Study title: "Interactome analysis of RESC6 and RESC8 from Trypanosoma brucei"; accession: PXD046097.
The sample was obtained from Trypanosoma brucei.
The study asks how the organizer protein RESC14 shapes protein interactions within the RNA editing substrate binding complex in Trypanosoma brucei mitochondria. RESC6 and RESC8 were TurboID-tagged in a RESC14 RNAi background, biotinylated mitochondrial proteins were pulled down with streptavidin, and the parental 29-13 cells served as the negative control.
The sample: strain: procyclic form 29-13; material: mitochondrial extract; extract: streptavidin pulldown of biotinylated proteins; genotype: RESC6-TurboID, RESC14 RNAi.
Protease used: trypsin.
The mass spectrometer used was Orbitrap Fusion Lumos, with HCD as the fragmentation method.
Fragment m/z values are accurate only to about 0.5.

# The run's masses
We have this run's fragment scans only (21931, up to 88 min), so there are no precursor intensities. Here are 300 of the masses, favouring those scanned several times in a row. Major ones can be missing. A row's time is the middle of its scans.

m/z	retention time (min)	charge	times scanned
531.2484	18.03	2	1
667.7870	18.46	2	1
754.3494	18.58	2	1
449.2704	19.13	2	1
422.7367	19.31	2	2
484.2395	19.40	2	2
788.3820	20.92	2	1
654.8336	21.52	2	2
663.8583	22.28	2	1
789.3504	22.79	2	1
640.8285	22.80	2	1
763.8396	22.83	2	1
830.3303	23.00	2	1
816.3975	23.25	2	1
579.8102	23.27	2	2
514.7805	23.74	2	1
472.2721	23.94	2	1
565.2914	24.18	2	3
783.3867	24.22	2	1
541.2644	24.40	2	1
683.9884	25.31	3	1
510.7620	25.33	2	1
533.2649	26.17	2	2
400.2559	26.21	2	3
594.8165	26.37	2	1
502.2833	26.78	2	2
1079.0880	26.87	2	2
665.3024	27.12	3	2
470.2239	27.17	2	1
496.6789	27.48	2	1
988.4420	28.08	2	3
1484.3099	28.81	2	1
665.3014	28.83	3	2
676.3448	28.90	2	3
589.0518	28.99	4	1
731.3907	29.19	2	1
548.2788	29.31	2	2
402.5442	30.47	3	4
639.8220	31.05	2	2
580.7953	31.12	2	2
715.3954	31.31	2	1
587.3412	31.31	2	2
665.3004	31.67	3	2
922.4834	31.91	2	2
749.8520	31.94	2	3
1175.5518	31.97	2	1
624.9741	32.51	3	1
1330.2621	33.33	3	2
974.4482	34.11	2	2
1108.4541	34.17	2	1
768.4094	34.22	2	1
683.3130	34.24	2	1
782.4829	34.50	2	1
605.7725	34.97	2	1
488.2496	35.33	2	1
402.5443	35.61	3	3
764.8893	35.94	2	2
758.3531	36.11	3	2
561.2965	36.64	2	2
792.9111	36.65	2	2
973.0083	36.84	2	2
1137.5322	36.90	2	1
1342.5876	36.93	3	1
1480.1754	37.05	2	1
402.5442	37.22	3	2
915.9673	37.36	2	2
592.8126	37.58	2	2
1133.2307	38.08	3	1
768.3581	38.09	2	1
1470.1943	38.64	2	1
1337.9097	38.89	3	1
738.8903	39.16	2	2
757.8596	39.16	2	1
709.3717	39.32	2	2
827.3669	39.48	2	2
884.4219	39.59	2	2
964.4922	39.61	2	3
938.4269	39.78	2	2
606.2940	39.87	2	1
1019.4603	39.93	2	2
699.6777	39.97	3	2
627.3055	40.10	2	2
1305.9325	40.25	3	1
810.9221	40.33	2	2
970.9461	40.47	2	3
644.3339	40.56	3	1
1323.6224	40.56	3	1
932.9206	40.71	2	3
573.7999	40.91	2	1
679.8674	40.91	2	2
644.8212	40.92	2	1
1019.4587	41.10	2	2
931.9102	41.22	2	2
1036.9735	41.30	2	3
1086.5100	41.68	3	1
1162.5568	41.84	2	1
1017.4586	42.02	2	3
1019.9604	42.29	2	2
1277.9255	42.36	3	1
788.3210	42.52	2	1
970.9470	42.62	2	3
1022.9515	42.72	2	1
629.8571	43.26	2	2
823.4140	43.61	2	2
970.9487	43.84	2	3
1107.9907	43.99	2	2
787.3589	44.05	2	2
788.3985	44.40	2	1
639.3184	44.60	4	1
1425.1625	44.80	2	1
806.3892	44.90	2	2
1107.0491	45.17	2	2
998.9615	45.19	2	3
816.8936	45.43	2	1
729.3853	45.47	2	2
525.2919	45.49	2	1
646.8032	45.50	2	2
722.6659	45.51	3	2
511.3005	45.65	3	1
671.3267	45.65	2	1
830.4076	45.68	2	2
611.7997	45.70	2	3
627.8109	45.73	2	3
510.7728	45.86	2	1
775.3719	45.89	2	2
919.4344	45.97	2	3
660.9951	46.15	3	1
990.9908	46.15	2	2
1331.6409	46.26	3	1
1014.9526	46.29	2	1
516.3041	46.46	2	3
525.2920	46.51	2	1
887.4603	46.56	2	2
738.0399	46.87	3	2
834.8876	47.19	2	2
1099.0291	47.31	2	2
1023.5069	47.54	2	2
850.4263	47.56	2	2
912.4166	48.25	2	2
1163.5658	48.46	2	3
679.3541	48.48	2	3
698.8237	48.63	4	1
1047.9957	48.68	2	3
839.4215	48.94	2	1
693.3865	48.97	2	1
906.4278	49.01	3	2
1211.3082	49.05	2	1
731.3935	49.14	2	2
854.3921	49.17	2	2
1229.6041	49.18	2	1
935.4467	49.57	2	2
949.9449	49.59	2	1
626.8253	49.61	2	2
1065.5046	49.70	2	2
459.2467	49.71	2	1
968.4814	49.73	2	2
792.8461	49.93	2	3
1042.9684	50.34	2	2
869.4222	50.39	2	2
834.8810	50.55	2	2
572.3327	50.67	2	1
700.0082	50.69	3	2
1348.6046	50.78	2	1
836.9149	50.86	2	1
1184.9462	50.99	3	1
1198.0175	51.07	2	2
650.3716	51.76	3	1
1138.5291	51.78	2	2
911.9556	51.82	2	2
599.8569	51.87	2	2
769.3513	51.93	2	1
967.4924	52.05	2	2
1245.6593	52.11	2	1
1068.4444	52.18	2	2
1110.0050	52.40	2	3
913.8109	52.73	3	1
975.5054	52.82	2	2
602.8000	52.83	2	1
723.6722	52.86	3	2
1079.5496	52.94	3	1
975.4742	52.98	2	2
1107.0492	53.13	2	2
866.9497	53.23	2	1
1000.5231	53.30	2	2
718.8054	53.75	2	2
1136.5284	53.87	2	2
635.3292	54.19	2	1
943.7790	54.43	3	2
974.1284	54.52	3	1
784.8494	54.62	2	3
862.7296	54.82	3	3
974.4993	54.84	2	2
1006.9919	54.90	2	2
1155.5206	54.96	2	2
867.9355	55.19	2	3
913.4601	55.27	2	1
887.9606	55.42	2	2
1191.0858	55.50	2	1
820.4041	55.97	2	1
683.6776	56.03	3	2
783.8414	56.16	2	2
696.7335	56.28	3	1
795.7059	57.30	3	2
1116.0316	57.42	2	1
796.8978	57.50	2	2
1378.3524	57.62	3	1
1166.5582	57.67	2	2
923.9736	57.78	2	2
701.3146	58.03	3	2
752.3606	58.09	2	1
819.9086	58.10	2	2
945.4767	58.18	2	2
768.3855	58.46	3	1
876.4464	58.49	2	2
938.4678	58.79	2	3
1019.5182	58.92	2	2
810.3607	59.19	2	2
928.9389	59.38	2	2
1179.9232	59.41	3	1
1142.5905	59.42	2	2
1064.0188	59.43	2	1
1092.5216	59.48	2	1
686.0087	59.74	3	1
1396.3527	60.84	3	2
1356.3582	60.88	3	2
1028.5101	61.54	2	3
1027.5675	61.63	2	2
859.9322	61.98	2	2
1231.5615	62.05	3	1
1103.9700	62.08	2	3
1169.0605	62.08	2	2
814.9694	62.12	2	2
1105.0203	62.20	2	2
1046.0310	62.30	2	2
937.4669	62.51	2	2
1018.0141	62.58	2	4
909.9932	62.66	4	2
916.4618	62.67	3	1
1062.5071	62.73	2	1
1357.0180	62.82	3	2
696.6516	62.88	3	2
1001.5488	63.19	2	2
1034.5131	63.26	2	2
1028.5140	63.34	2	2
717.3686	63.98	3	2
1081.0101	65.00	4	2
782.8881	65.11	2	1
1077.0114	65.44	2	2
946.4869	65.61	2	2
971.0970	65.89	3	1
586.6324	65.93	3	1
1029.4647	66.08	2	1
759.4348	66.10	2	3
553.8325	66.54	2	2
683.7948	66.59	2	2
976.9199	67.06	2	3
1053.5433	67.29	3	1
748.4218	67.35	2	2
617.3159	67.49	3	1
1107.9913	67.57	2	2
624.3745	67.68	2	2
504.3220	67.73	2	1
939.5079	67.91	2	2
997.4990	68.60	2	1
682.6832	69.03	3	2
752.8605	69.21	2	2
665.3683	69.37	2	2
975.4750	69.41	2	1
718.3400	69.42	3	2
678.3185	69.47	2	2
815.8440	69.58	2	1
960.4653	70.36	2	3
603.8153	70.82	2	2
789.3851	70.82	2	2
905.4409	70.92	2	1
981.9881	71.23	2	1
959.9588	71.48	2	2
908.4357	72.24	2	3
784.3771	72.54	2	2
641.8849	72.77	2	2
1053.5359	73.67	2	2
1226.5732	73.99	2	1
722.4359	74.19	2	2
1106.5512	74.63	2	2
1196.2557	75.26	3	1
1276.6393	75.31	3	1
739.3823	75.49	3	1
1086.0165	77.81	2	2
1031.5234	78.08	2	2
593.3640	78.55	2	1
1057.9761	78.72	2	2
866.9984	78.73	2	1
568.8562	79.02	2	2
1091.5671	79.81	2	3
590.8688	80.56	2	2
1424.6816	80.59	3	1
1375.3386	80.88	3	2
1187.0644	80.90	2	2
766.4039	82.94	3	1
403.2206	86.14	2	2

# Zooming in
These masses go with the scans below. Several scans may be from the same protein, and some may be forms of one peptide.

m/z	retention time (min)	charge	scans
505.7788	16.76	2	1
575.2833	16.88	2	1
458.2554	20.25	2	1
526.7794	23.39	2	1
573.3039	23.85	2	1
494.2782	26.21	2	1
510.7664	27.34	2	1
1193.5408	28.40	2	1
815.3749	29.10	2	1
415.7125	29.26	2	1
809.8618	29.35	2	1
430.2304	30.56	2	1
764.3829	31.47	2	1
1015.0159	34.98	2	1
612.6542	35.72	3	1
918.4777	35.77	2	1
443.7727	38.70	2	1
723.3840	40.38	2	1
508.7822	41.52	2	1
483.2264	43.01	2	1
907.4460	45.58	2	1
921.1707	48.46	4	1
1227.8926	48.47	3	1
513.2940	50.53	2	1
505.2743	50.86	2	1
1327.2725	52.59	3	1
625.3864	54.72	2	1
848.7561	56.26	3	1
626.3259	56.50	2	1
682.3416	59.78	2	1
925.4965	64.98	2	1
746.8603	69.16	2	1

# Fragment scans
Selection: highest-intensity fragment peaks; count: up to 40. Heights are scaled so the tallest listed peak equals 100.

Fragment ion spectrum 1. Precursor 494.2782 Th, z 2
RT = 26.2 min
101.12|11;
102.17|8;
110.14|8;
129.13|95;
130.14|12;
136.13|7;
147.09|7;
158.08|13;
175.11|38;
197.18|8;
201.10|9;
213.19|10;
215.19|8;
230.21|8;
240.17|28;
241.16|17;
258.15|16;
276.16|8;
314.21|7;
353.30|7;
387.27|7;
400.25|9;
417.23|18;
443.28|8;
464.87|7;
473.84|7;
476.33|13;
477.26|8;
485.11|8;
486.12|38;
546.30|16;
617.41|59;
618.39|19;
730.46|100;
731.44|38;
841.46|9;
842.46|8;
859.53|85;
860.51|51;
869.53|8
Hits:
1. KEIAELER 0.99
Source protein: Uncharacterized protein (Tb10.26.0630, Q389K6)
Marked peaks: a1 (101.12), y1-17 (158.08), y1 (175.11), a2 (230.21), b2-18 (240.17), b2 (258.15), b3-18 (353.30), y3-17 (400.25), y3 (417.23), precursor-18^2+ (485.11), precursor-17^2+ (486.12), y4 (546.30), y5 (617.41), y5 13C (618.39), y6 (730.46), y6 13C (731.44), y7-18 (841.46), y7 (859.53), y7 13C (860.51)

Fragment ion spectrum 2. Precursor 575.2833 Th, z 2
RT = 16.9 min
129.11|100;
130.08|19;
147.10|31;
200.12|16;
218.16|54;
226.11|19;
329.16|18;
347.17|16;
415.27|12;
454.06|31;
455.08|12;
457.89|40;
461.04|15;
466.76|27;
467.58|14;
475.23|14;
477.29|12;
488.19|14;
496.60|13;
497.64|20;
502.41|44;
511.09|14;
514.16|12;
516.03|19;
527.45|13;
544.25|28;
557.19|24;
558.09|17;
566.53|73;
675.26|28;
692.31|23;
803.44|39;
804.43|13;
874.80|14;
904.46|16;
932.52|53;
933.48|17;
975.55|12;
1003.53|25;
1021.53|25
Hits:
1. REEEMKEAK 0.99
Source protein: Uncharacterized protein (Tb10.26.0630, Q389K6)
Marked peaks: a1 (129.11), y1 (147.10), y2-18 (200.12), y2 (218.16), y3-18 (329.16), y3 (347.17), b3 (415.27), b7^2+ (466.76), y4 (475.23), b8^2+ (502.41), b4 (544.25), precursor-18^2+ (566.53), b5 (675.26), b6 (803.44), b6 13C (804.43), a7 (904.46), b7 (932.52), b7 13C (933.48), y8-18 or a8 (975.55), b8 (1003.53)

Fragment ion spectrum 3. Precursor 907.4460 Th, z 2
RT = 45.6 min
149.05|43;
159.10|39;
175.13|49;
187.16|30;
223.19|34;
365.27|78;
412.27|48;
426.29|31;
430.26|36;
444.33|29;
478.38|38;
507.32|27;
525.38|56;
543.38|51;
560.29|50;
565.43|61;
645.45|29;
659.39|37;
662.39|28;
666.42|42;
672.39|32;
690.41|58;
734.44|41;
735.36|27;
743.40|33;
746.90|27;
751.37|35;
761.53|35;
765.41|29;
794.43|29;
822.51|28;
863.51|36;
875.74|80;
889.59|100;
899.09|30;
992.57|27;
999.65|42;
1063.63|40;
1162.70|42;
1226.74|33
Hits:
1. WASDKYAEEM(+15.99)VLLSR 0.99
Source protein: Uncharacterized protein (Tb11.01.8225, Q381D5)
Marked peaks: y1 (175.13), a5 (560.29), y6 (734.44), b6 (751.37), a7 (794.43), b7 (822.51), y7 (863.51), y8 (992.57), y9 (1063.63), y10 (1226.74)

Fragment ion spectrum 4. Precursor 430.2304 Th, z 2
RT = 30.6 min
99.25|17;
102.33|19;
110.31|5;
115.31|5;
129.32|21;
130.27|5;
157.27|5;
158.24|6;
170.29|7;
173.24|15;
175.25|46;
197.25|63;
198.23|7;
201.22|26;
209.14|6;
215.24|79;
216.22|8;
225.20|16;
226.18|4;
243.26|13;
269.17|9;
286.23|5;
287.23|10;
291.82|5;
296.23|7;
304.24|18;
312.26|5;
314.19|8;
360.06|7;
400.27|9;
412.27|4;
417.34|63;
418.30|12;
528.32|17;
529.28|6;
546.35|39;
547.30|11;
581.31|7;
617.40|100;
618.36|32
Compared with scan 1, the neutral mass is about 128.10 Da lighter. Recurring here: that scan's y1, y3, y4 and y5.
Hits:
1. EIAELER 0.99
Source protein: Uncharacterized protein (Tb10.26.0630, Q389K6)
Marked peaks: y1-18 (157.27), y1-17 (158.24), y1 (175.25), a2 (215.24), b2-18 (225.20), b2 (243.26), y2-17 (287.23), b3-18 (296.23), y2 (304.24), b3 (314.19), y3-17 (400.27), y3 (417.34), y3 13C (418.30), y4-18 (528.32), y4 (546.35), y4 13C (547.30), y5 (617.40), y5 13C (618.36)

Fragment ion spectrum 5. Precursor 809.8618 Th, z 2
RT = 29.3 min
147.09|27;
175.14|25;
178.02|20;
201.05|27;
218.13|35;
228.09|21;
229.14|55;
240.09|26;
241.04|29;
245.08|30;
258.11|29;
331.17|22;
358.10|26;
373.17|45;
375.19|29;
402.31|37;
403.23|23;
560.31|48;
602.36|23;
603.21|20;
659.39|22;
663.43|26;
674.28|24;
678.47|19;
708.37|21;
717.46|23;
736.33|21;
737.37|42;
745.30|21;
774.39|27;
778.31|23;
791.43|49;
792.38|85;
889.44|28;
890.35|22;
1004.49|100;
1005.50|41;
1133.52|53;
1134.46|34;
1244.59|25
Hits:
1. LDEQEDGDDAEAIAK 0.99
Source protein: Uncharacterized protein (Tb10.26.0630, Q389K6)
Marked peaks: y1 (147.09), a2 or y2-17 (201.05), y2 (218.13), b2 (229.14), y3 (331.17), b3 (358.10), y4 (402.31), y6 (602.36), y7 (717.46), y9 (889.44), y10 (1004.49), y10 13C (1005.50), y11 (1133.52), y11 13C (1134.46), y12-17 (1244.59)

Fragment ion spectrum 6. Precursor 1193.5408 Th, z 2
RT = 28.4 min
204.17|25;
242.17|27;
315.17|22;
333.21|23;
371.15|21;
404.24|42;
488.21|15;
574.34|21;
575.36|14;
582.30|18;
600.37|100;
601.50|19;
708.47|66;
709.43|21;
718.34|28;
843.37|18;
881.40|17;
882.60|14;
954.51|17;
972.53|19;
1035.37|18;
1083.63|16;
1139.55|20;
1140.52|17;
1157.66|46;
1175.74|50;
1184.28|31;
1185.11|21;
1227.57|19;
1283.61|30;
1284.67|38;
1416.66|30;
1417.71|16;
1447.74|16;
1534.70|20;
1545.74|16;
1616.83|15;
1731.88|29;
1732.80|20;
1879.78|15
Hits:
1. LQEQGVDAESQNDENEPVAEGK 0.99
Source protein: a variant or close relative of Nucleobase/nucleoside transporter 8.1 (Tb11.02.1105, Q386F0)
Marked peaks: y2 (204.17), b2 (242.17), y3-18 (315.17), y3 (333.21), b3 (371.15), y4 (404.24), y6-18 (582.30), y6 (600.37), y6 13C (601.50), y8 (843.37), y9-18 (954.51), y9 (972.53), precursor-18^2+ (1184.28), y13 (1416.66), y13 13C (1417.71), y14 (1545.74), y15 (1616.83), y16 (1731.88), y16 13C (1732.80)

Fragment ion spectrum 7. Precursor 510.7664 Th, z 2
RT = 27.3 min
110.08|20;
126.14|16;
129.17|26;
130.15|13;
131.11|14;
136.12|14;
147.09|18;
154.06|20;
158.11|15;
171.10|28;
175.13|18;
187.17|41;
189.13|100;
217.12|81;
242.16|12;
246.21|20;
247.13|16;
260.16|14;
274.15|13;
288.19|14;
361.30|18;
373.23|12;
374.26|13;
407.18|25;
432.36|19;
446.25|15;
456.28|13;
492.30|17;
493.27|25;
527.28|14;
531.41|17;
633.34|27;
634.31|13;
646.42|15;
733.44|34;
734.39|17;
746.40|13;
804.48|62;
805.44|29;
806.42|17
Hits:
1. SEASDVATIK 0.99
Source protein: RING-type domain-containing protein (Tb10.61.0560, Q387T9)
Marked peaks: y1-18 (129.17), y1 (147.09), a2 (189.13), b2 (217.12), y2-18 (242.16), a3 or y2 (260.16), b3 (288.19), y3 (361.30), y4 (432.36), y5 (531.41), y6 (646.42), y7 (733.44), y7 13C (734.39), y8 (804.48), y8 13C (805.44)

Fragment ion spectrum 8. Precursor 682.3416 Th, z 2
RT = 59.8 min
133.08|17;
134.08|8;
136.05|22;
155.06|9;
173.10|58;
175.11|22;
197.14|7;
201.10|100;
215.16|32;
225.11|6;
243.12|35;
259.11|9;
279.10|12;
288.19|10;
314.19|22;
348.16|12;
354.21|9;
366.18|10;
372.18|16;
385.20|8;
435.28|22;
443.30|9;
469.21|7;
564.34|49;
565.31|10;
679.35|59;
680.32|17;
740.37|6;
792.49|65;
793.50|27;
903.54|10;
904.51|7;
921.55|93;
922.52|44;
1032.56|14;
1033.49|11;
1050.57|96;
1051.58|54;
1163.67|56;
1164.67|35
Hits:
1. AELEELDEFIR 0.99
Source protein: Uncharacterized protein (Tb10.26.0630, Q389K6)
Marked peaks: a2 (173.10), y1 (175.11), b2 (201.10), y2 (288.19), b3 (314.19), y3 (435.28), b4 (443.30), y4 (564.34), y4 13C (565.31), y5 (679.35), y5 13C (680.32), y6 (792.49), y6 13C (793.50), y7-18 (903.54), y7 (921.55), y7 13C (922.52), y8-18 (1032.56), y8 (1050.57), y8 13C (1051.58), y9 (1163.67), y9 13C (1164.67)

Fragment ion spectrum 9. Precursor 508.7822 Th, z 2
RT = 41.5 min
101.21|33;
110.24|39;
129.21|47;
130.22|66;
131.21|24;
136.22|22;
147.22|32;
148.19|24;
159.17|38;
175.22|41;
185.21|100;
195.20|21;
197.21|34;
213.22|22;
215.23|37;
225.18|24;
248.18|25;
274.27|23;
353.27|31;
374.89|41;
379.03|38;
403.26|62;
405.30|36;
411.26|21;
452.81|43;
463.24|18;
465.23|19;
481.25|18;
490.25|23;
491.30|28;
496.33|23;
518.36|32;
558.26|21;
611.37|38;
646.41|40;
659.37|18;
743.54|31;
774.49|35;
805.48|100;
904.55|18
Hits:
1. ELQQLMVR 0.99
Source protein: Uncharacterized protein (Tb10.26.0630, Q389K6)
Marked peaks: y1 (175.22), a2 (215.23), b2-18 (225.18), y2 (274.27), b3-18 (353.27), y3 (405.30), b4-18 (481.25), y4 (518.36), y5 (646.41), b6 (743.54), y6 (774.49)

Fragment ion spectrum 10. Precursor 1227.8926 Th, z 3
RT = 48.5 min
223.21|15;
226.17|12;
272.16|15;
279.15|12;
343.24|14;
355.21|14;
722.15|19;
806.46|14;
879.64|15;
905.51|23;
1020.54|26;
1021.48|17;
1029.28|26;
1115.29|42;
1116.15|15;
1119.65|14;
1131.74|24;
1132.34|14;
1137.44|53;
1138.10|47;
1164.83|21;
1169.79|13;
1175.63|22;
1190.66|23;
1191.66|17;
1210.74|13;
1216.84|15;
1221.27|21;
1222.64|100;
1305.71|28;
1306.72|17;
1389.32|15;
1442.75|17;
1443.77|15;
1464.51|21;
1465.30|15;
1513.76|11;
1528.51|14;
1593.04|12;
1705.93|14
Hits:
1. SANPQEKNENELVGDNADNEAHDAVDVNYWAPR 0.99
Source protein: Aquaglyceroporin-1 (AQP1, Q6ZXT4)
Marked peaks: y2 (272.16), y3 (343.24), y12^2+ (722.15), y6 (806.46), y7 (905.51), y8 (1020.54), y8 13C (1021.48), y18^2+ (1029.28), y20^2+ (1115.29), y9 (1119.65), y30^3+ (1137.44), y21^2+ (1164.83), y31^3+ (1175.63), y10 (1190.66), y10 13C (1191.66), y22^2+ (1221.27), y11 (1305.71), y11 13C (1306.72), b26^2+ (1389.32), y12 (1442.75), y12 13C (1443.77), y26^2+ (1464.51), y13 (1513.76), y27^2+ (1528.51), y28^2+ (1593.04), b31^2+ (1705.93)

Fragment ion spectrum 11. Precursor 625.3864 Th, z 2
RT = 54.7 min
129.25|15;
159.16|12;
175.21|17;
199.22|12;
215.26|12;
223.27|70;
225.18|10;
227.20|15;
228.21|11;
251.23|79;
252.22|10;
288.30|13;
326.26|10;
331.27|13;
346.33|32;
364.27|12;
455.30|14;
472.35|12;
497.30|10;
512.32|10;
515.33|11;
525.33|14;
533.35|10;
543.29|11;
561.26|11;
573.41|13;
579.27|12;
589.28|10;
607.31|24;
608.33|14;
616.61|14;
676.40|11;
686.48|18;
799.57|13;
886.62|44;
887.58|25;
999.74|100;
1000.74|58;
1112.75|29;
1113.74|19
Hits:
1. HLLSLLTPSLR 0.99
Source protein: AAA+ ATPase domain-containing protein (Tb06.2N9.620, Q584X8)
Marked peaks: y1 (175.21), a2 (223.27), b2 (251.23), y2 (288.30), b3-18 (346.33), b3 (364.27), y4-17 (455.30), y4 (472.35), y5 (573.41), precursor-18^2+ (616.61), y6 (686.48), y7 (799.57), y8 (886.62), y8 13C (887.58), y9 (999.74), y9 13C (1000.74), y10 (1112.75), y10 13C (1113.74)

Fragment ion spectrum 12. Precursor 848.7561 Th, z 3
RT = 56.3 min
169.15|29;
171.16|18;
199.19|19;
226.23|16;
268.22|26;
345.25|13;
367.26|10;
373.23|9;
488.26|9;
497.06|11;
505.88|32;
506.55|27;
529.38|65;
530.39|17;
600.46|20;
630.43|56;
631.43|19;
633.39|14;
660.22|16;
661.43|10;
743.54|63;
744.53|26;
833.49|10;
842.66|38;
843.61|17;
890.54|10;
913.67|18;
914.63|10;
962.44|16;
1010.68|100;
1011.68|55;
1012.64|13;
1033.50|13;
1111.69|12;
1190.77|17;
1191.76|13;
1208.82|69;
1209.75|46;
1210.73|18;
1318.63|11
Hits:
1. GPAFDESEEATTTPTPAVLTPLSGR 0.99
Source protein: Uncharacterized protein (Tb10.26.0630, Q389K6)
Marked peaks: b3 (226.23), a4 (345.25), b4 (373.23), b5 (488.26), y10^2+ (505.88), y5 (529.38), y5 13C (530.39), y6 (630.43), y6 13C (631.43), y7 (743.54), y7 13C (744.53), b8 (833.49), y8 (842.66), y8 13C (843.61), y9 (913.67), y9 13C (914.63), b9 (962.44), y10 (1010.68), y10 13C (1011.68), b10 (1033.50), y11 (1111.69), y12-18 (1190.77), y12-18 13C (1191.76), y12 (1208.82), y12 13C (1209.75), b13-18 (1318.63)

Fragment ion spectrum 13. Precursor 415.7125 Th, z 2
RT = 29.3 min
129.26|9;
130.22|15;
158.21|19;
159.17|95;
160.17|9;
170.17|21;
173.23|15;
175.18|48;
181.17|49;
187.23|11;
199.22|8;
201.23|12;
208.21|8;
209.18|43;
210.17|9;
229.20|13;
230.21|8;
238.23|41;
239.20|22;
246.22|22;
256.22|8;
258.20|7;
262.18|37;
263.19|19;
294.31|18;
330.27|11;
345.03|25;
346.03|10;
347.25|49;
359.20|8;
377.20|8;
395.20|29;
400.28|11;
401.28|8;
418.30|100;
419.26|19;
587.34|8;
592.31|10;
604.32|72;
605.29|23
Hits:
1. EPWATAR 0.99
Source protein: Uncharacterized protein (Tb10.26.0630, Q389K6)
Marked peaks: immonium W (159.17), y1 (175.18), a2 (199.22), b2-18 (209.18), y2-17 (229.20), y2 (246.22), y3-17 (330.27), y3 (347.25), b3-18 (395.20), y4-18 (400.28), y4 (418.30), y4 13C (419.26), y5-17 (587.34), y5 (604.32), y5 13C (605.29)

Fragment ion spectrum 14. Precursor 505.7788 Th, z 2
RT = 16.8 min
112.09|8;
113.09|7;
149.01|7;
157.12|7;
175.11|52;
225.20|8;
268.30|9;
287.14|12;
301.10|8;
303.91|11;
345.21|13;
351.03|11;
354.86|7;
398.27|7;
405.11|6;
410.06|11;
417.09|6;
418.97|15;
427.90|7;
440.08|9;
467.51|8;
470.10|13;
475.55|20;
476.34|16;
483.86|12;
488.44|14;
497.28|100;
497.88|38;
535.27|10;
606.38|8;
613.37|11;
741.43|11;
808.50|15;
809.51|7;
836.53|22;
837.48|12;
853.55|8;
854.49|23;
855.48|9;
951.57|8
Hits:
1. RLQHATER 0.99
Source protein: Uncharacterized protein (Tb10.26.0630, Q389K6)
Marked peaks: y1-18 (157.12), y1 (175.11), b4^2+ (268.30), y2-17 (287.14), b5^2+ (303.91), b3 (398.27), y3 (405.11), b7^2+ or y7-18^2+ (418.97), y7^2+ (427.90), y4 (476.34), b4 (535.27), b5 (606.38), y5 (613.37), y6 (741.43), a7 (808.50), b7 (836.53), y7 (854.49), y7 13C (855.48)

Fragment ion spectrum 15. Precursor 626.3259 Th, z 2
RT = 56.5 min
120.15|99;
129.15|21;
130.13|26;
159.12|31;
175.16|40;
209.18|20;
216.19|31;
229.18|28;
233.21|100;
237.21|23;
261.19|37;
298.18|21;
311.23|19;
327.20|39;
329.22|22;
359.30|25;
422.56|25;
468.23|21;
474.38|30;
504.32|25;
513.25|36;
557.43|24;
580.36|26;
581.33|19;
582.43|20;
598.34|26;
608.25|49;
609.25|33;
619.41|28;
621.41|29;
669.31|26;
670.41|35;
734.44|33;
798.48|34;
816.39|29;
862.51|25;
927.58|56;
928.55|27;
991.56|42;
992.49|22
Hits:
1. LFEQLM(+15.99)DLAR 0.99
Source protein: RING-type domain-containing protein (Tb10.61.0560, Q387T9)
Marked peaks: immonium F (120.15), y1 (175.16), y2-17 (229.18), a2 (233.21), b2 (261.19), y5^2+ (311.23), y3 (359.30), y4 (474.38), y5 (621.41), y6 (734.44), y7 (862.51), y8 (991.56), y8 13C (992.49)

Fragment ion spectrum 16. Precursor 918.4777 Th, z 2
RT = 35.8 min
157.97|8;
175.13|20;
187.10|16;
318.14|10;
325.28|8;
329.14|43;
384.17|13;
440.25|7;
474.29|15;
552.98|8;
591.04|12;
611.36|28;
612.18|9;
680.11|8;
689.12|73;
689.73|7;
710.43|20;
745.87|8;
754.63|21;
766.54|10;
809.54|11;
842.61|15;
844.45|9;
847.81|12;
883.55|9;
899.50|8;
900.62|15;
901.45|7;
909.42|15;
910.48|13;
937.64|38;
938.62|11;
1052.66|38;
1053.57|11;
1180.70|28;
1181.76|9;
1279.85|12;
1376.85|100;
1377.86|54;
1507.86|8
Hits:
1. AAGEMPVKDQVVHAVER 0.99
Source protein: Uncharacterized protein (Tb10.26.0630, Q389K6)
Marked peaks: y1 (175.13), b4 (329.14), y4 (474.29), y10^2+ (591.04), y5 (611.36), y5 13C (612.18), y12-18^2+ (680.11), y12^2+ (689.12), y6 (710.43), y13^2+ (754.63), b8-18 (766.54), y7 (809.54), y15^2+ (847.81), b9 (899.50), precursor-18^2+ (909.42), y8 (937.64), y8 13C (938.62), y9 (1052.66), y9 13C (1053.57), y10 (1180.70), y10 13C (1181.76), y11 (1279.85), y12 (1376.85), y12 13C (1377.86), y13 (1507.86)

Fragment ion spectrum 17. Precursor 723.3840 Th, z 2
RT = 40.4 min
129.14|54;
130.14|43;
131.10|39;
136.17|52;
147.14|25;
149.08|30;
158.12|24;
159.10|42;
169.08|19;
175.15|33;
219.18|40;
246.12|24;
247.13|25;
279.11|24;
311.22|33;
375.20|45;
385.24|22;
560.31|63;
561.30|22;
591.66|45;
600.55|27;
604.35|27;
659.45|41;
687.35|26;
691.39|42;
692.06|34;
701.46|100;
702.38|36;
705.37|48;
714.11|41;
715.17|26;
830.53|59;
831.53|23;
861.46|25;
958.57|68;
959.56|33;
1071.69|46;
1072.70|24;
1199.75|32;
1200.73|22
Compared with scan 13, the neutral mass is about 615.34 Da heavier. Shared peaks include that scan's y1, y2 and y5.
Hits:
1. M(+15.99)VQLKEPWATAR 0.99
Source protein: Uncharacterized protein (Tb10.26.0630, Q389K6)
Marked peaks: y1-17 (158.12), immonium W (159.10), y1 (175.15), a2 (219.18), y2 (246.12), b2 (247.13), b3 (375.20), y10^2+ (600.55), y5 (604.35), y6 (701.46), y6 13C (702.38), precursor-18^2+ (714.11), y7 (830.53), y7 13C (831.53), y8 (958.57), y8 13C (959.56), y9 (1071.69), y9 13C (1072.70), y10 (1199.75)

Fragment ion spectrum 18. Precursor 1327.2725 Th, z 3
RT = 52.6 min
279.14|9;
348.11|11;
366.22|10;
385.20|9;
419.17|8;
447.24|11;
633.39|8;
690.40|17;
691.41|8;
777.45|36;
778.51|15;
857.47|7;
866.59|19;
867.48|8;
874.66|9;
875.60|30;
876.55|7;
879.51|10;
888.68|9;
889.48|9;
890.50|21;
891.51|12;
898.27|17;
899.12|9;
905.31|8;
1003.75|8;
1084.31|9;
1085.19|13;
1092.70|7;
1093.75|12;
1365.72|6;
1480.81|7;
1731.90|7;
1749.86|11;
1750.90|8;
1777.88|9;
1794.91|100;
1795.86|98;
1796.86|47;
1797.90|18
Hits: no peptide assigned

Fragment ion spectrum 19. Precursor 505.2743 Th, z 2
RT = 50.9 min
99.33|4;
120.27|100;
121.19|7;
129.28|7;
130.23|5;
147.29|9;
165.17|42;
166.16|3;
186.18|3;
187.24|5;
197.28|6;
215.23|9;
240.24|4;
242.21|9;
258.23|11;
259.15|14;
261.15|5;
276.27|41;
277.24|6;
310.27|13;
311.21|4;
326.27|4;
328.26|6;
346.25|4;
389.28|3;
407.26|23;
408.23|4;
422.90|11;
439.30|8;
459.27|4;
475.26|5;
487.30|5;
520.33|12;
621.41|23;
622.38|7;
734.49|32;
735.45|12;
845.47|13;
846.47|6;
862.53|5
Hits:
1. FQITLMEK 0.99
Source protein: Uncharacterized protein (Tb10.26.0630, Q389K6)
Marked peaks: y1-18 (129.28), y1 (147.29), b2-18 or y2-18 (258.23), b2-17 (259.15), y2 (276.27), y3 (407.26), y3 13C (408.23), y7-18^2+ (422.90), y4 (520.33), y5 (621.41), y5 13C (622.38), y6 (734.49), y6 13C (735.45), b7-18 (845.47), y7 (862.53)

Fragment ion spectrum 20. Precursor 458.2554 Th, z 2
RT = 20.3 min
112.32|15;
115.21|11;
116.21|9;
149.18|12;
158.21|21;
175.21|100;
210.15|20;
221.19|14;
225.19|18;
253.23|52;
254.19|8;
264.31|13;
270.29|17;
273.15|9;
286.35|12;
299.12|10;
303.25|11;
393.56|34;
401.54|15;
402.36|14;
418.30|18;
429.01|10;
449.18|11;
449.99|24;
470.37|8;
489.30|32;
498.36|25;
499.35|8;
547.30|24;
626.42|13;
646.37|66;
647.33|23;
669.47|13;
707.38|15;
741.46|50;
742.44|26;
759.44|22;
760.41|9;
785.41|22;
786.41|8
Hits:
1. LRVEQDR 0.99
Source protein: Uncharacterized protein (Tb10.26.0630, Q389K6)
Marked peaks: y1 (175.21), b2-17 (253.23), b2 (270.29), y2-17 (273.15), y3 (418.30), precursor-18^2+ (449.18), a4 (470.37), b4 (498.36), b4 13C (499.35), y4 (547.30), b5 (626.42), y5 (646.37), y5 13C (647.33), b6 (741.46), b6 13C (742.44), y6-17 (785.41), y6-17 13C (786.41)

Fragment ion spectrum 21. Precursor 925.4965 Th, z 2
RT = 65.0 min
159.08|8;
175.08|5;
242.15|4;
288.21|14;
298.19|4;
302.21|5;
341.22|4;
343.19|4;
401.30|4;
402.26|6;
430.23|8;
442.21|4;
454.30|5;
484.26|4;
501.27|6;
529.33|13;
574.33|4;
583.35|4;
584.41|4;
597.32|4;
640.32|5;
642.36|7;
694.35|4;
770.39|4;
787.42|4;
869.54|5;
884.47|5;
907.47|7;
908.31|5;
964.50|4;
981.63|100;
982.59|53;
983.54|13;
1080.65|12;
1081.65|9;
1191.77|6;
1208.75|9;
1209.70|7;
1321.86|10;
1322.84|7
Hits:
1. GADWVIQVPPPSVTDLR 0.99
Source protein: AAA+ ATPase domain-containing protein (Tb06.2N9.620, Q584X8)
Marked peaks: immonium W (159.08), y1 (175.08), y2 (288.21), a4 (402.26), b4 (430.23), a5 (501.27), b5 (529.33), b6 (642.36), b7 (770.39), y7 (787.42), b8 (869.54), y8 (884.47), y9-17 (964.50), y9 (981.63), y9 13C (982.59), y10 (1080.65), y10 13C (1081.65), y11-17 (1191.77), y11 (1208.75), y11 13C (1209.70), y12 (1321.86), y12 13C (1322.84)

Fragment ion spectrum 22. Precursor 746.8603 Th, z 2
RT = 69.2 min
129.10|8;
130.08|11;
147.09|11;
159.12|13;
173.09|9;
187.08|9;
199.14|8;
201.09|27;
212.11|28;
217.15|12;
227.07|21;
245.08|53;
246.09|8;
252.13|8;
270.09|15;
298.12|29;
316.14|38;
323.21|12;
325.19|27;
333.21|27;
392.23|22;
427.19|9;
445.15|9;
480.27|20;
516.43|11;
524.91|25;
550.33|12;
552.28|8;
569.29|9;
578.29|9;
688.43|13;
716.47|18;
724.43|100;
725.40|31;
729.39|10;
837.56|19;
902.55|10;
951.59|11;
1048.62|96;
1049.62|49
Hits:
1. EDAEPNLPFFWK 0.99
Source protein: Nucleobase/nucleoside transporter 8.1 (Tb11.02.1105, Q386F0)
Marked peaks: y1-18 (129.10), y1-17 (130.08), y1 (147.09), immonium W (159.12), a2 (217.15), b2-18 (227.07), b2 (245.08), b3-18 (298.12), b3 (316.14), y2 (333.21), b4-18 (427.19), b4 (445.15), y3 (480.27), y8^2+ (524.91), y5 (724.43), y5 13C (725.40), y6 (837.56), y7 (951.59), y8 (1048.62), y8 13C (1049.62)

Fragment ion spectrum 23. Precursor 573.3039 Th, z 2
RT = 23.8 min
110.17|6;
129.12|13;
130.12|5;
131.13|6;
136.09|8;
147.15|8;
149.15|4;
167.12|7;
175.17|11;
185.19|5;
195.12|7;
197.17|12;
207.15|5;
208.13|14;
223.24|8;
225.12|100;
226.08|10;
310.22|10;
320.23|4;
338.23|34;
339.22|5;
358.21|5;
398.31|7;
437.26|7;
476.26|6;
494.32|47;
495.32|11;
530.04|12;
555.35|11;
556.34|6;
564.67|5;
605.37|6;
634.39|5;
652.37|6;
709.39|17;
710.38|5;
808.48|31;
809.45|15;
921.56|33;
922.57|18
Hits:
1. SHIVSQPSYK 0.99
Source protein: AAA+ ATPase domain-containing protein (Tb06.2N9.620, Q584X8)
Marked peaks: immonium H (110.17), y1-18 (129.12), immonium Y (136.09), y1 (147.15), a2 (197.17), b2-18 (207.15), b2-17 (208.13), b2 (225.12), y2 or a3 (310.22), b3-18 (320.23), b3 (338.23), b4 (437.26), y4-18 (476.26), y4 (494.32), y4 13C (495.32), y9^2+ (530.04), y5-17 (605.37), b6-18 (634.39), b6 (652.37), y6 (709.39), y6 13C (710.38), y7 (808.48), y7 13C (809.45), y8 (921.56), y8 13C (922.57)

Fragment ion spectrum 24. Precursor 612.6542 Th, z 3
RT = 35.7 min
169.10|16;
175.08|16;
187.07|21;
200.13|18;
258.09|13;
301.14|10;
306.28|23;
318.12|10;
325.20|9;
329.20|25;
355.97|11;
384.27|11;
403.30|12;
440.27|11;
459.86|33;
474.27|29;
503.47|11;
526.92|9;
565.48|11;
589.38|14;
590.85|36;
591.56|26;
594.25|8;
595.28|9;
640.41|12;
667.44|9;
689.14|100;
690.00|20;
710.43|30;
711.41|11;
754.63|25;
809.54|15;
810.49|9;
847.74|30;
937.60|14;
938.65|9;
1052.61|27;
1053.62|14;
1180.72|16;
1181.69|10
The same neutral mass as scan 16, in a different charge state and at about the same time. The peaks in common include that scan's y7, y8, y9, y10, y10^2+, y12^2+, y13^2+ and y15^2+.
Hits:
1. AAGEMPVKDQVVHAVER 0.99
Source protein: Uncharacterized protein (Tb10.26.0630, Q389K6)
Marked peaks: y1 (175.08), b3 (200.13), y5^2+ (306.28), b4 (329.20), y6^2+ (355.97), y3 (403.30), y12^3+ (459.86), y4 (474.27), y13^3+ (503.47), y9^2+ (526.92), y15^3+ (565.48), y16^3+ (589.38), y10^2+ (590.85), y5-17 (594.25), y11^2+ (640.41), y12^2+ (689.14), y6 (710.43), y6 13C (711.41), y13^2+ (754.63), y7 (809.54), y7 13C (810.49), y15^2+ (847.74), y8 (937.60), y8 13C (938.65), y9 (1052.61), y9 13C (1053.62), y10 (1180.72), y10 13C (1181.69)

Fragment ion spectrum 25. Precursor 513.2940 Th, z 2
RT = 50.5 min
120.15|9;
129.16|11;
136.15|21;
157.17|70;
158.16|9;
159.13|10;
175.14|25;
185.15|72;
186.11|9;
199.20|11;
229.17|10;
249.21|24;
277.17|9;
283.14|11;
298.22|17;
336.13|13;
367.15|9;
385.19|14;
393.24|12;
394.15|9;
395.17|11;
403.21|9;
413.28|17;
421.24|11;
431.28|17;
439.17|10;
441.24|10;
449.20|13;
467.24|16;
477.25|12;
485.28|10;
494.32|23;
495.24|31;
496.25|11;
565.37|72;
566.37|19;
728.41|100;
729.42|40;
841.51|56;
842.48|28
Hits:
1. ALLYATFAR 0.99
Source protein: Nucleobase/nucleoside transporter 8.1 (Tb11.02.1105, Q386F0)
Marked peaks: immonium F (120.15), immonium Y (136.15), a2 (157.17), y1 (175.14), b2 (185.15), y2-17 (229.17), y5^2+ (283.14), b3 (298.22), y3 (393.24), y7^2+ (421.24), y4-17 (477.25), y4 (494.32), y5 (565.37), y5 13C (566.37), y6 (728.41), y6 13C (729.42), y7 (841.51), y7 13C (842.48)

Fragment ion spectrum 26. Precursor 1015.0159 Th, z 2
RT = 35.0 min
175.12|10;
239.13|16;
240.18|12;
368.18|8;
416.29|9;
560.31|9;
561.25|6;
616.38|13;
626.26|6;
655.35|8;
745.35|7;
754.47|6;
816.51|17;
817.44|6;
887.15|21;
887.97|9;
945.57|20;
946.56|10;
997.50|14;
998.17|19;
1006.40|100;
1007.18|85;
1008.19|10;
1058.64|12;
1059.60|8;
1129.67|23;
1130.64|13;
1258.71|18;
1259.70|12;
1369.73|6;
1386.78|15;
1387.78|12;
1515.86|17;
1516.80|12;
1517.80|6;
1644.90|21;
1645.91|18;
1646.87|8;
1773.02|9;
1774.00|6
Hits:
1. QKKEEQEALEAEAELQR 0.99
Source protein: Uncharacterized protein (Tb10.26.0630, Q389K6)
Marked peaks: y1 (175.12), b2-18 (239.13), b3-17 (368.18), y3 (416.29), y5 (616.38), b5-17 (626.26), y6 (745.35), b6-17 (754.47), y7 (816.51), y7 13C (817.44), y15^2+ (887.15), y8 (945.57), y8 13C (946.56), precursor-18^2+ (1006.40), y9 (1058.64), y9 13C (1059.60), y10 (1129.67), y10 13C (1130.64), y11 (1258.71), y11 13C (1259.70), y12-17 (1369.73), y12 (1386.78), y12 13C (1387.78), y13 (1515.86), y13 13C (1516.80), y14 (1644.90), y14 13C (1645.91), y15 (1773.02), y15 13C (1774.00)

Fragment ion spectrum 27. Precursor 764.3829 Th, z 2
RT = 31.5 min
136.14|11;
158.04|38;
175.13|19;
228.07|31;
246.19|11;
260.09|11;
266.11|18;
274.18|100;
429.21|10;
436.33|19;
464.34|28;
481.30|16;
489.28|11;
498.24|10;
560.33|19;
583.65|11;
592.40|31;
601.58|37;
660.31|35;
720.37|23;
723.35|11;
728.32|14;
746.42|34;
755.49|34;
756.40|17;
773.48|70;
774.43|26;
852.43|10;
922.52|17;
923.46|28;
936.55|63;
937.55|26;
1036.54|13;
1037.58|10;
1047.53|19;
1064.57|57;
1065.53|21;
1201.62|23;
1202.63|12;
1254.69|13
Hits:
1. INVHQYPSEADVR 0.99
Source protein: Aquaglyceroporin-1 (AQP1, Q6ZXT4)
Marked peaks: immonium Y (136.14), y1 (175.13), b2 (228.07), y2 (274.18), a4 (436.33), b4 (464.34), b5 (592.40), y10^2+ (601.58), y7 (773.48), y7 13C (774.43), b7 (852.43), b8-17 (922.52), y8 (936.55), y8 13C (937.55), y9-17 (1047.53), y9 (1064.57), y9 13C (1065.53), y10 (1201.62), y10 13C (1202.63), b11 (1254.69)

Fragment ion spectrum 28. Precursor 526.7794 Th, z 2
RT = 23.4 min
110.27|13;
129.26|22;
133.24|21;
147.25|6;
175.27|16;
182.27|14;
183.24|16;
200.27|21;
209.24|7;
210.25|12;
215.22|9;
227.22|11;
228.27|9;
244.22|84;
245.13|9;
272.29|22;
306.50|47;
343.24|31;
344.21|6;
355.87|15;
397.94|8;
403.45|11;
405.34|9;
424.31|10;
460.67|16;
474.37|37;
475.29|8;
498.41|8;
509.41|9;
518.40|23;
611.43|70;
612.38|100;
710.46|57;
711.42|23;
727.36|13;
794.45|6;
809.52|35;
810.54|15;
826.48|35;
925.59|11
Compared with scan 24, this peptide measures about 783.40 Da lighter. Recurring here: scan 24's y1, y3, y4, y5^2+, y6, y6^2+ and y7.
Hits:
1. DQVVHAVER 0.99
Source protein: Uncharacterized protein (Tb10.26.0630, Q389K6)
Marked peaks: immonium H (110.27), y1 (175.27), b2-17 (227.22), b2 (244.22), y5^2+ (306.50), b3 (343.24), y6^2+ (355.87), y3 (403.45), y7^2+ (405.34), b4-18 (424.31), y4 (474.37), y4 13C (475.29), y5 (611.43), y6 (710.46), y6 13C (711.42), y7 (809.52), y7 13C (810.54)

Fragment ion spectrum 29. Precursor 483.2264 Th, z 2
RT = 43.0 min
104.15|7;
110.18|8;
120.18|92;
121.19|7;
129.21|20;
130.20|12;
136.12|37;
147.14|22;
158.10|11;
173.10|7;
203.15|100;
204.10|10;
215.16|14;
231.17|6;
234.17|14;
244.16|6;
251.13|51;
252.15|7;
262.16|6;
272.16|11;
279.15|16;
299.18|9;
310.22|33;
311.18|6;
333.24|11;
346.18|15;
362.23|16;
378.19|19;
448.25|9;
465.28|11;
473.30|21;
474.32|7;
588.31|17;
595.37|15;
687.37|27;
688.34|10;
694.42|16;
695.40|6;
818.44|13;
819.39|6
Hits:
1. FMVDYYK 0.99
Source protein: Nucleobase/nucleoside transporter 8.1 (Tb11.02.1105, Q386F0)
Marked peaks: immonium M (104.15), y1-18 (129.21), immonium Y (136.12), y1 (147.14), a2 (251.13), b2-17 (262.16), b2 (279.15), y2 (310.22), b3 (378.19), a4 (465.28), y3 (473.30), y4 (588.31), y5 (687.37), y5 13C (688.34), y6 (818.44), b6 (819.39)

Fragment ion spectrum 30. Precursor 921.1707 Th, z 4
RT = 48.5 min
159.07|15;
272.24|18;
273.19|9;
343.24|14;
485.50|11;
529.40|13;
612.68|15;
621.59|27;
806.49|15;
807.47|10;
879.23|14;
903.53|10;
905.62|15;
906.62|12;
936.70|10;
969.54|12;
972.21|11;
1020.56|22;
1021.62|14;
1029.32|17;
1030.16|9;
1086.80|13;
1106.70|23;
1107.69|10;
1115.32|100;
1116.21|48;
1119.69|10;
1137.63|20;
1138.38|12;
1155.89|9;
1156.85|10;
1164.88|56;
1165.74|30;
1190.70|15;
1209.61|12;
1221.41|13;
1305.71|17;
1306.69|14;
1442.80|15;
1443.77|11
The same neutral mass as scan 10, at another charge and at about the same time. Recurring here: scan 10's y9, y10, y11, y12, y18^2+, y20^2+, y21^2+ and y22^2+.
Hits:
1. SANPQEKNENELVGDNADNEAHDAVDVNYWAPR 0.99
Source protein: Aquaglyceroporin-1 (AQP1, Q6ZXT4)
Marked peaks: y2 (272.24), y3 (343.24), y4 (529.40), b11^2+ (621.59), y6 (806.49), y15^2+ (879.23), y7 (905.62), y16^2+ (936.70), y17^2+ (972.21), y8 (1020.56), y8 13C (1021.62), y18^2+ (1029.32), y19^2+ (1086.80), y20^2+ (1115.32), y9 (1119.69), b31^3+ or y30^3+ (1137.63), y21^2+ (1164.88), y10 (1190.70), y22^2+ (1221.41), y11 (1305.71), y11 13C (1306.69), y12 (1442.80), y12 13C (1443.77)

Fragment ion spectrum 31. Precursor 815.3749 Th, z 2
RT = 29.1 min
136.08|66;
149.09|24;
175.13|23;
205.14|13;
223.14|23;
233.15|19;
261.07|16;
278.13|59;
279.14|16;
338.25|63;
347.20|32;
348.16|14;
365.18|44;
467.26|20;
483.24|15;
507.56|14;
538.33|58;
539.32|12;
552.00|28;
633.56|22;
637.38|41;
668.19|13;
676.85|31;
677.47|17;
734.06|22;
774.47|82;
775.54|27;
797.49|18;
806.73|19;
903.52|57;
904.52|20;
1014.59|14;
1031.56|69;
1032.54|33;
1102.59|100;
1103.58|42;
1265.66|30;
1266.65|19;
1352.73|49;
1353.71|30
Hits:
1. YNSYAQEHVAEYR 0.99
Source protein: Nucleobase/nucleoside transporter 8.1 (Tb11.02.1105, Q386F0)
Marked peaks: y1 (175.13), b2-17 (261.07), b2 (278.13), y2 (338.25), b3-18 (347.20), b3 (365.18), y3 (467.26), y4 (538.33), y4 13C (539.32), y9^2+ (552.00), y10^2+ (633.56), y5 (637.38), y11^2+ (676.85), y12^2+ (734.06), y6 (774.47), y6 13C (775.54), precursor-18^2+ (806.73), y7 (903.52), y7 13C (904.52), y8-17 (1014.59), y8 (1031.56), y8 13C (1032.54), y9 (1102.59), y9 13C (1103.58), y10 (1265.66), y10 13C (1266.65), y11 (1352.73), y11 13C (1353.71)

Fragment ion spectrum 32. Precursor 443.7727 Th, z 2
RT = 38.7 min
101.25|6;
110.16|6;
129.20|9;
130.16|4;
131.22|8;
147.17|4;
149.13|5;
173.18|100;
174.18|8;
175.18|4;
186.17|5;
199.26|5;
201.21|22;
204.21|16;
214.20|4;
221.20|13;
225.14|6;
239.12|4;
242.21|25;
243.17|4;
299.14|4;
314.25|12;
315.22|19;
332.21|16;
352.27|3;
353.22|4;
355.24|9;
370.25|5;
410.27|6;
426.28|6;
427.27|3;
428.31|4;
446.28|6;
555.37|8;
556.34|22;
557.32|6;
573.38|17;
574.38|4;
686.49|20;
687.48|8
Hits:
1. SLIQLQGK 0.99
Source protein: Uncharacterized protein (Tb10.26.0630, Q389K6)
Marked peaks: y1-18 (129.20), y1 (147.17), a2 (173.18), y2-18 (186.17), b2 (201.21), y2 (204.21), b3 (314.25), y3-17 (315.22), y3 (332.21), y4-17 (428.31), b5 (555.37), y5-17 (556.34), y5-17 13C (557.32), y5 (573.38), y5 13C (574.38), y6 (686.49), y6 13C (687.48)

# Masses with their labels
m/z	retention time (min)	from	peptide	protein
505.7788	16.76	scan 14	RLQHATER	Uncharacterized protein (Q389K6)
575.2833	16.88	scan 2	REEEMKEAK	Uncharacterized protein (Q389K6)
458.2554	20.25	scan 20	LRVEQDR	Uncharacterized protein (Q389K6)
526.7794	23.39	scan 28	DQVVHAVER	Uncharacterized protein (Q389K6)
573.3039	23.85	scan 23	SHIVSQPSYK	Tb06.2N9.620
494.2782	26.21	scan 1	KEIAELER	Uncharacterized protein (Q389K6)
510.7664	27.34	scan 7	SEASDVATIK	RING-type domain-containing protein (Q387T9)
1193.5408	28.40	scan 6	LQEQGVDAESQNDENEPVAEGK	a variant or close relative of Nucleobase/nucleoside transporter 8.1 (Q386F0)
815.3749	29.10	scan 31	YNSYAQEHVAEYR	Nucleobase/nucleoside transporter 8.1 (Q386F0)
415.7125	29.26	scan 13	EPWATAR	Uncharacterized protein (Q389K6)
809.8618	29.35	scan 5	LDEQEDGDDAEAIAK	Uncharacterized protein (Q389K6)
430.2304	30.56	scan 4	EIAELER	Uncharacterized protein (Q389K6)
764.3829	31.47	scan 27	INVHQYPSEADVR	AQP1
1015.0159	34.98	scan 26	QKKEEQEALEAEAELQR	Uncharacterized protein (Q389K6)
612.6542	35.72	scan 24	AAGEMPVKDQVVHAVER	Uncharacterized protein (Q389K6)
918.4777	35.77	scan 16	AAGEMPVKDQVVHAVER	Uncharacterized protein (Q389K6)
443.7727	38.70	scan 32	SLIQLQGK	Uncharacterized protein (Q389K6)
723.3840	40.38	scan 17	M(+15.99)VQLKEPWATAR	Uncharacterized protein (Q389K6)
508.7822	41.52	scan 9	ELQQLMVR	Uncharacterized protein (Q389K6)
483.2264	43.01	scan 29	FMVDYYK	Nucleobase/nucleoside transporter 8.1 (Q386F0)
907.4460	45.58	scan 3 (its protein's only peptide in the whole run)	WASDKYAEEM(+15.99)VLLSR	Uncharacterized protein (Q381D5) (rests on one peptide)
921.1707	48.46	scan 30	SANPQEKNENELVGDNADNEAHDAVDVNYWAPR	AQP1
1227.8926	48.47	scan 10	SANPQEKNENELVGDNADNEAHDAVDVNYWAPR	AQP1
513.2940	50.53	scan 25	ALLYATFAR	Nucleobase/nucleoside transporter 8.1 (Q386F0)
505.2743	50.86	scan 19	FQITLMEK	Uncharacterized protein (Q389K6)
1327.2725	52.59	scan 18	unassigned	-
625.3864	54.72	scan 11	HLLSLLTPSLR	Tb06.2N9.620
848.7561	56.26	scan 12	GPAFDESEEATTTPTPAVLTPLSGR	Uncharacterized protein (Q389K6)
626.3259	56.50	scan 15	LFEQLM(+15.99)DLAR	RING-type domain-containing protein (Q387T9)
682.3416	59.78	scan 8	AELEELDEFIR	Uncharacterized protein (Q389K6)
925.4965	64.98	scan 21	GADWVIQVPPPSVTDLR	Tb06.2N9.620
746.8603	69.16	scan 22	EDAEPNLPFFWK	Nucleobase/nucleoside transporter 8.1 (Q386F0)

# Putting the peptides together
- Scans 1, 2, 4, 5, 8, 9, 12, 13, 14, 16, 17, 19, 20, 24, 26, 28 and 32: 16 peptides of Uncharacterized protein (Tb10.26.0630, Q389K6). These scans cover residues 913-929, 943-959, 1019-1026, 1048-1070, 1075-1083, 1101-1116, 1136-1142, 1248-1255, 1270-1292 and 1320-1344 of its 1386 residues.
- Scans 6, 22, 25, 29 and 31: 5 peptides of Nucleobase/nucleoside transporter 8.1 (Tb11.02.1105, Q386F0) or of its close relatives.
- Scans 7 and 15: 2 peptides of RING-type domain-containing protein (Tb10.61.0560, Q387T9). These scans cover residues 429-438 and 461-470 of its 1748 residues.
- Scans 10, 27 and 30: 2 peptides of Aquaglyceroporin-1 (AQP1, Q6ZXT4). These scans cover residues 6-18 and 43-75 of its 321 residues.
- Scans 11, 21 and 23: 3 peptides of AAA+ ATPase domain-containing protein (Tb06.2N9.620, Q584X8). These scans cover residues 73-93 and 112-128 of its 470 residues.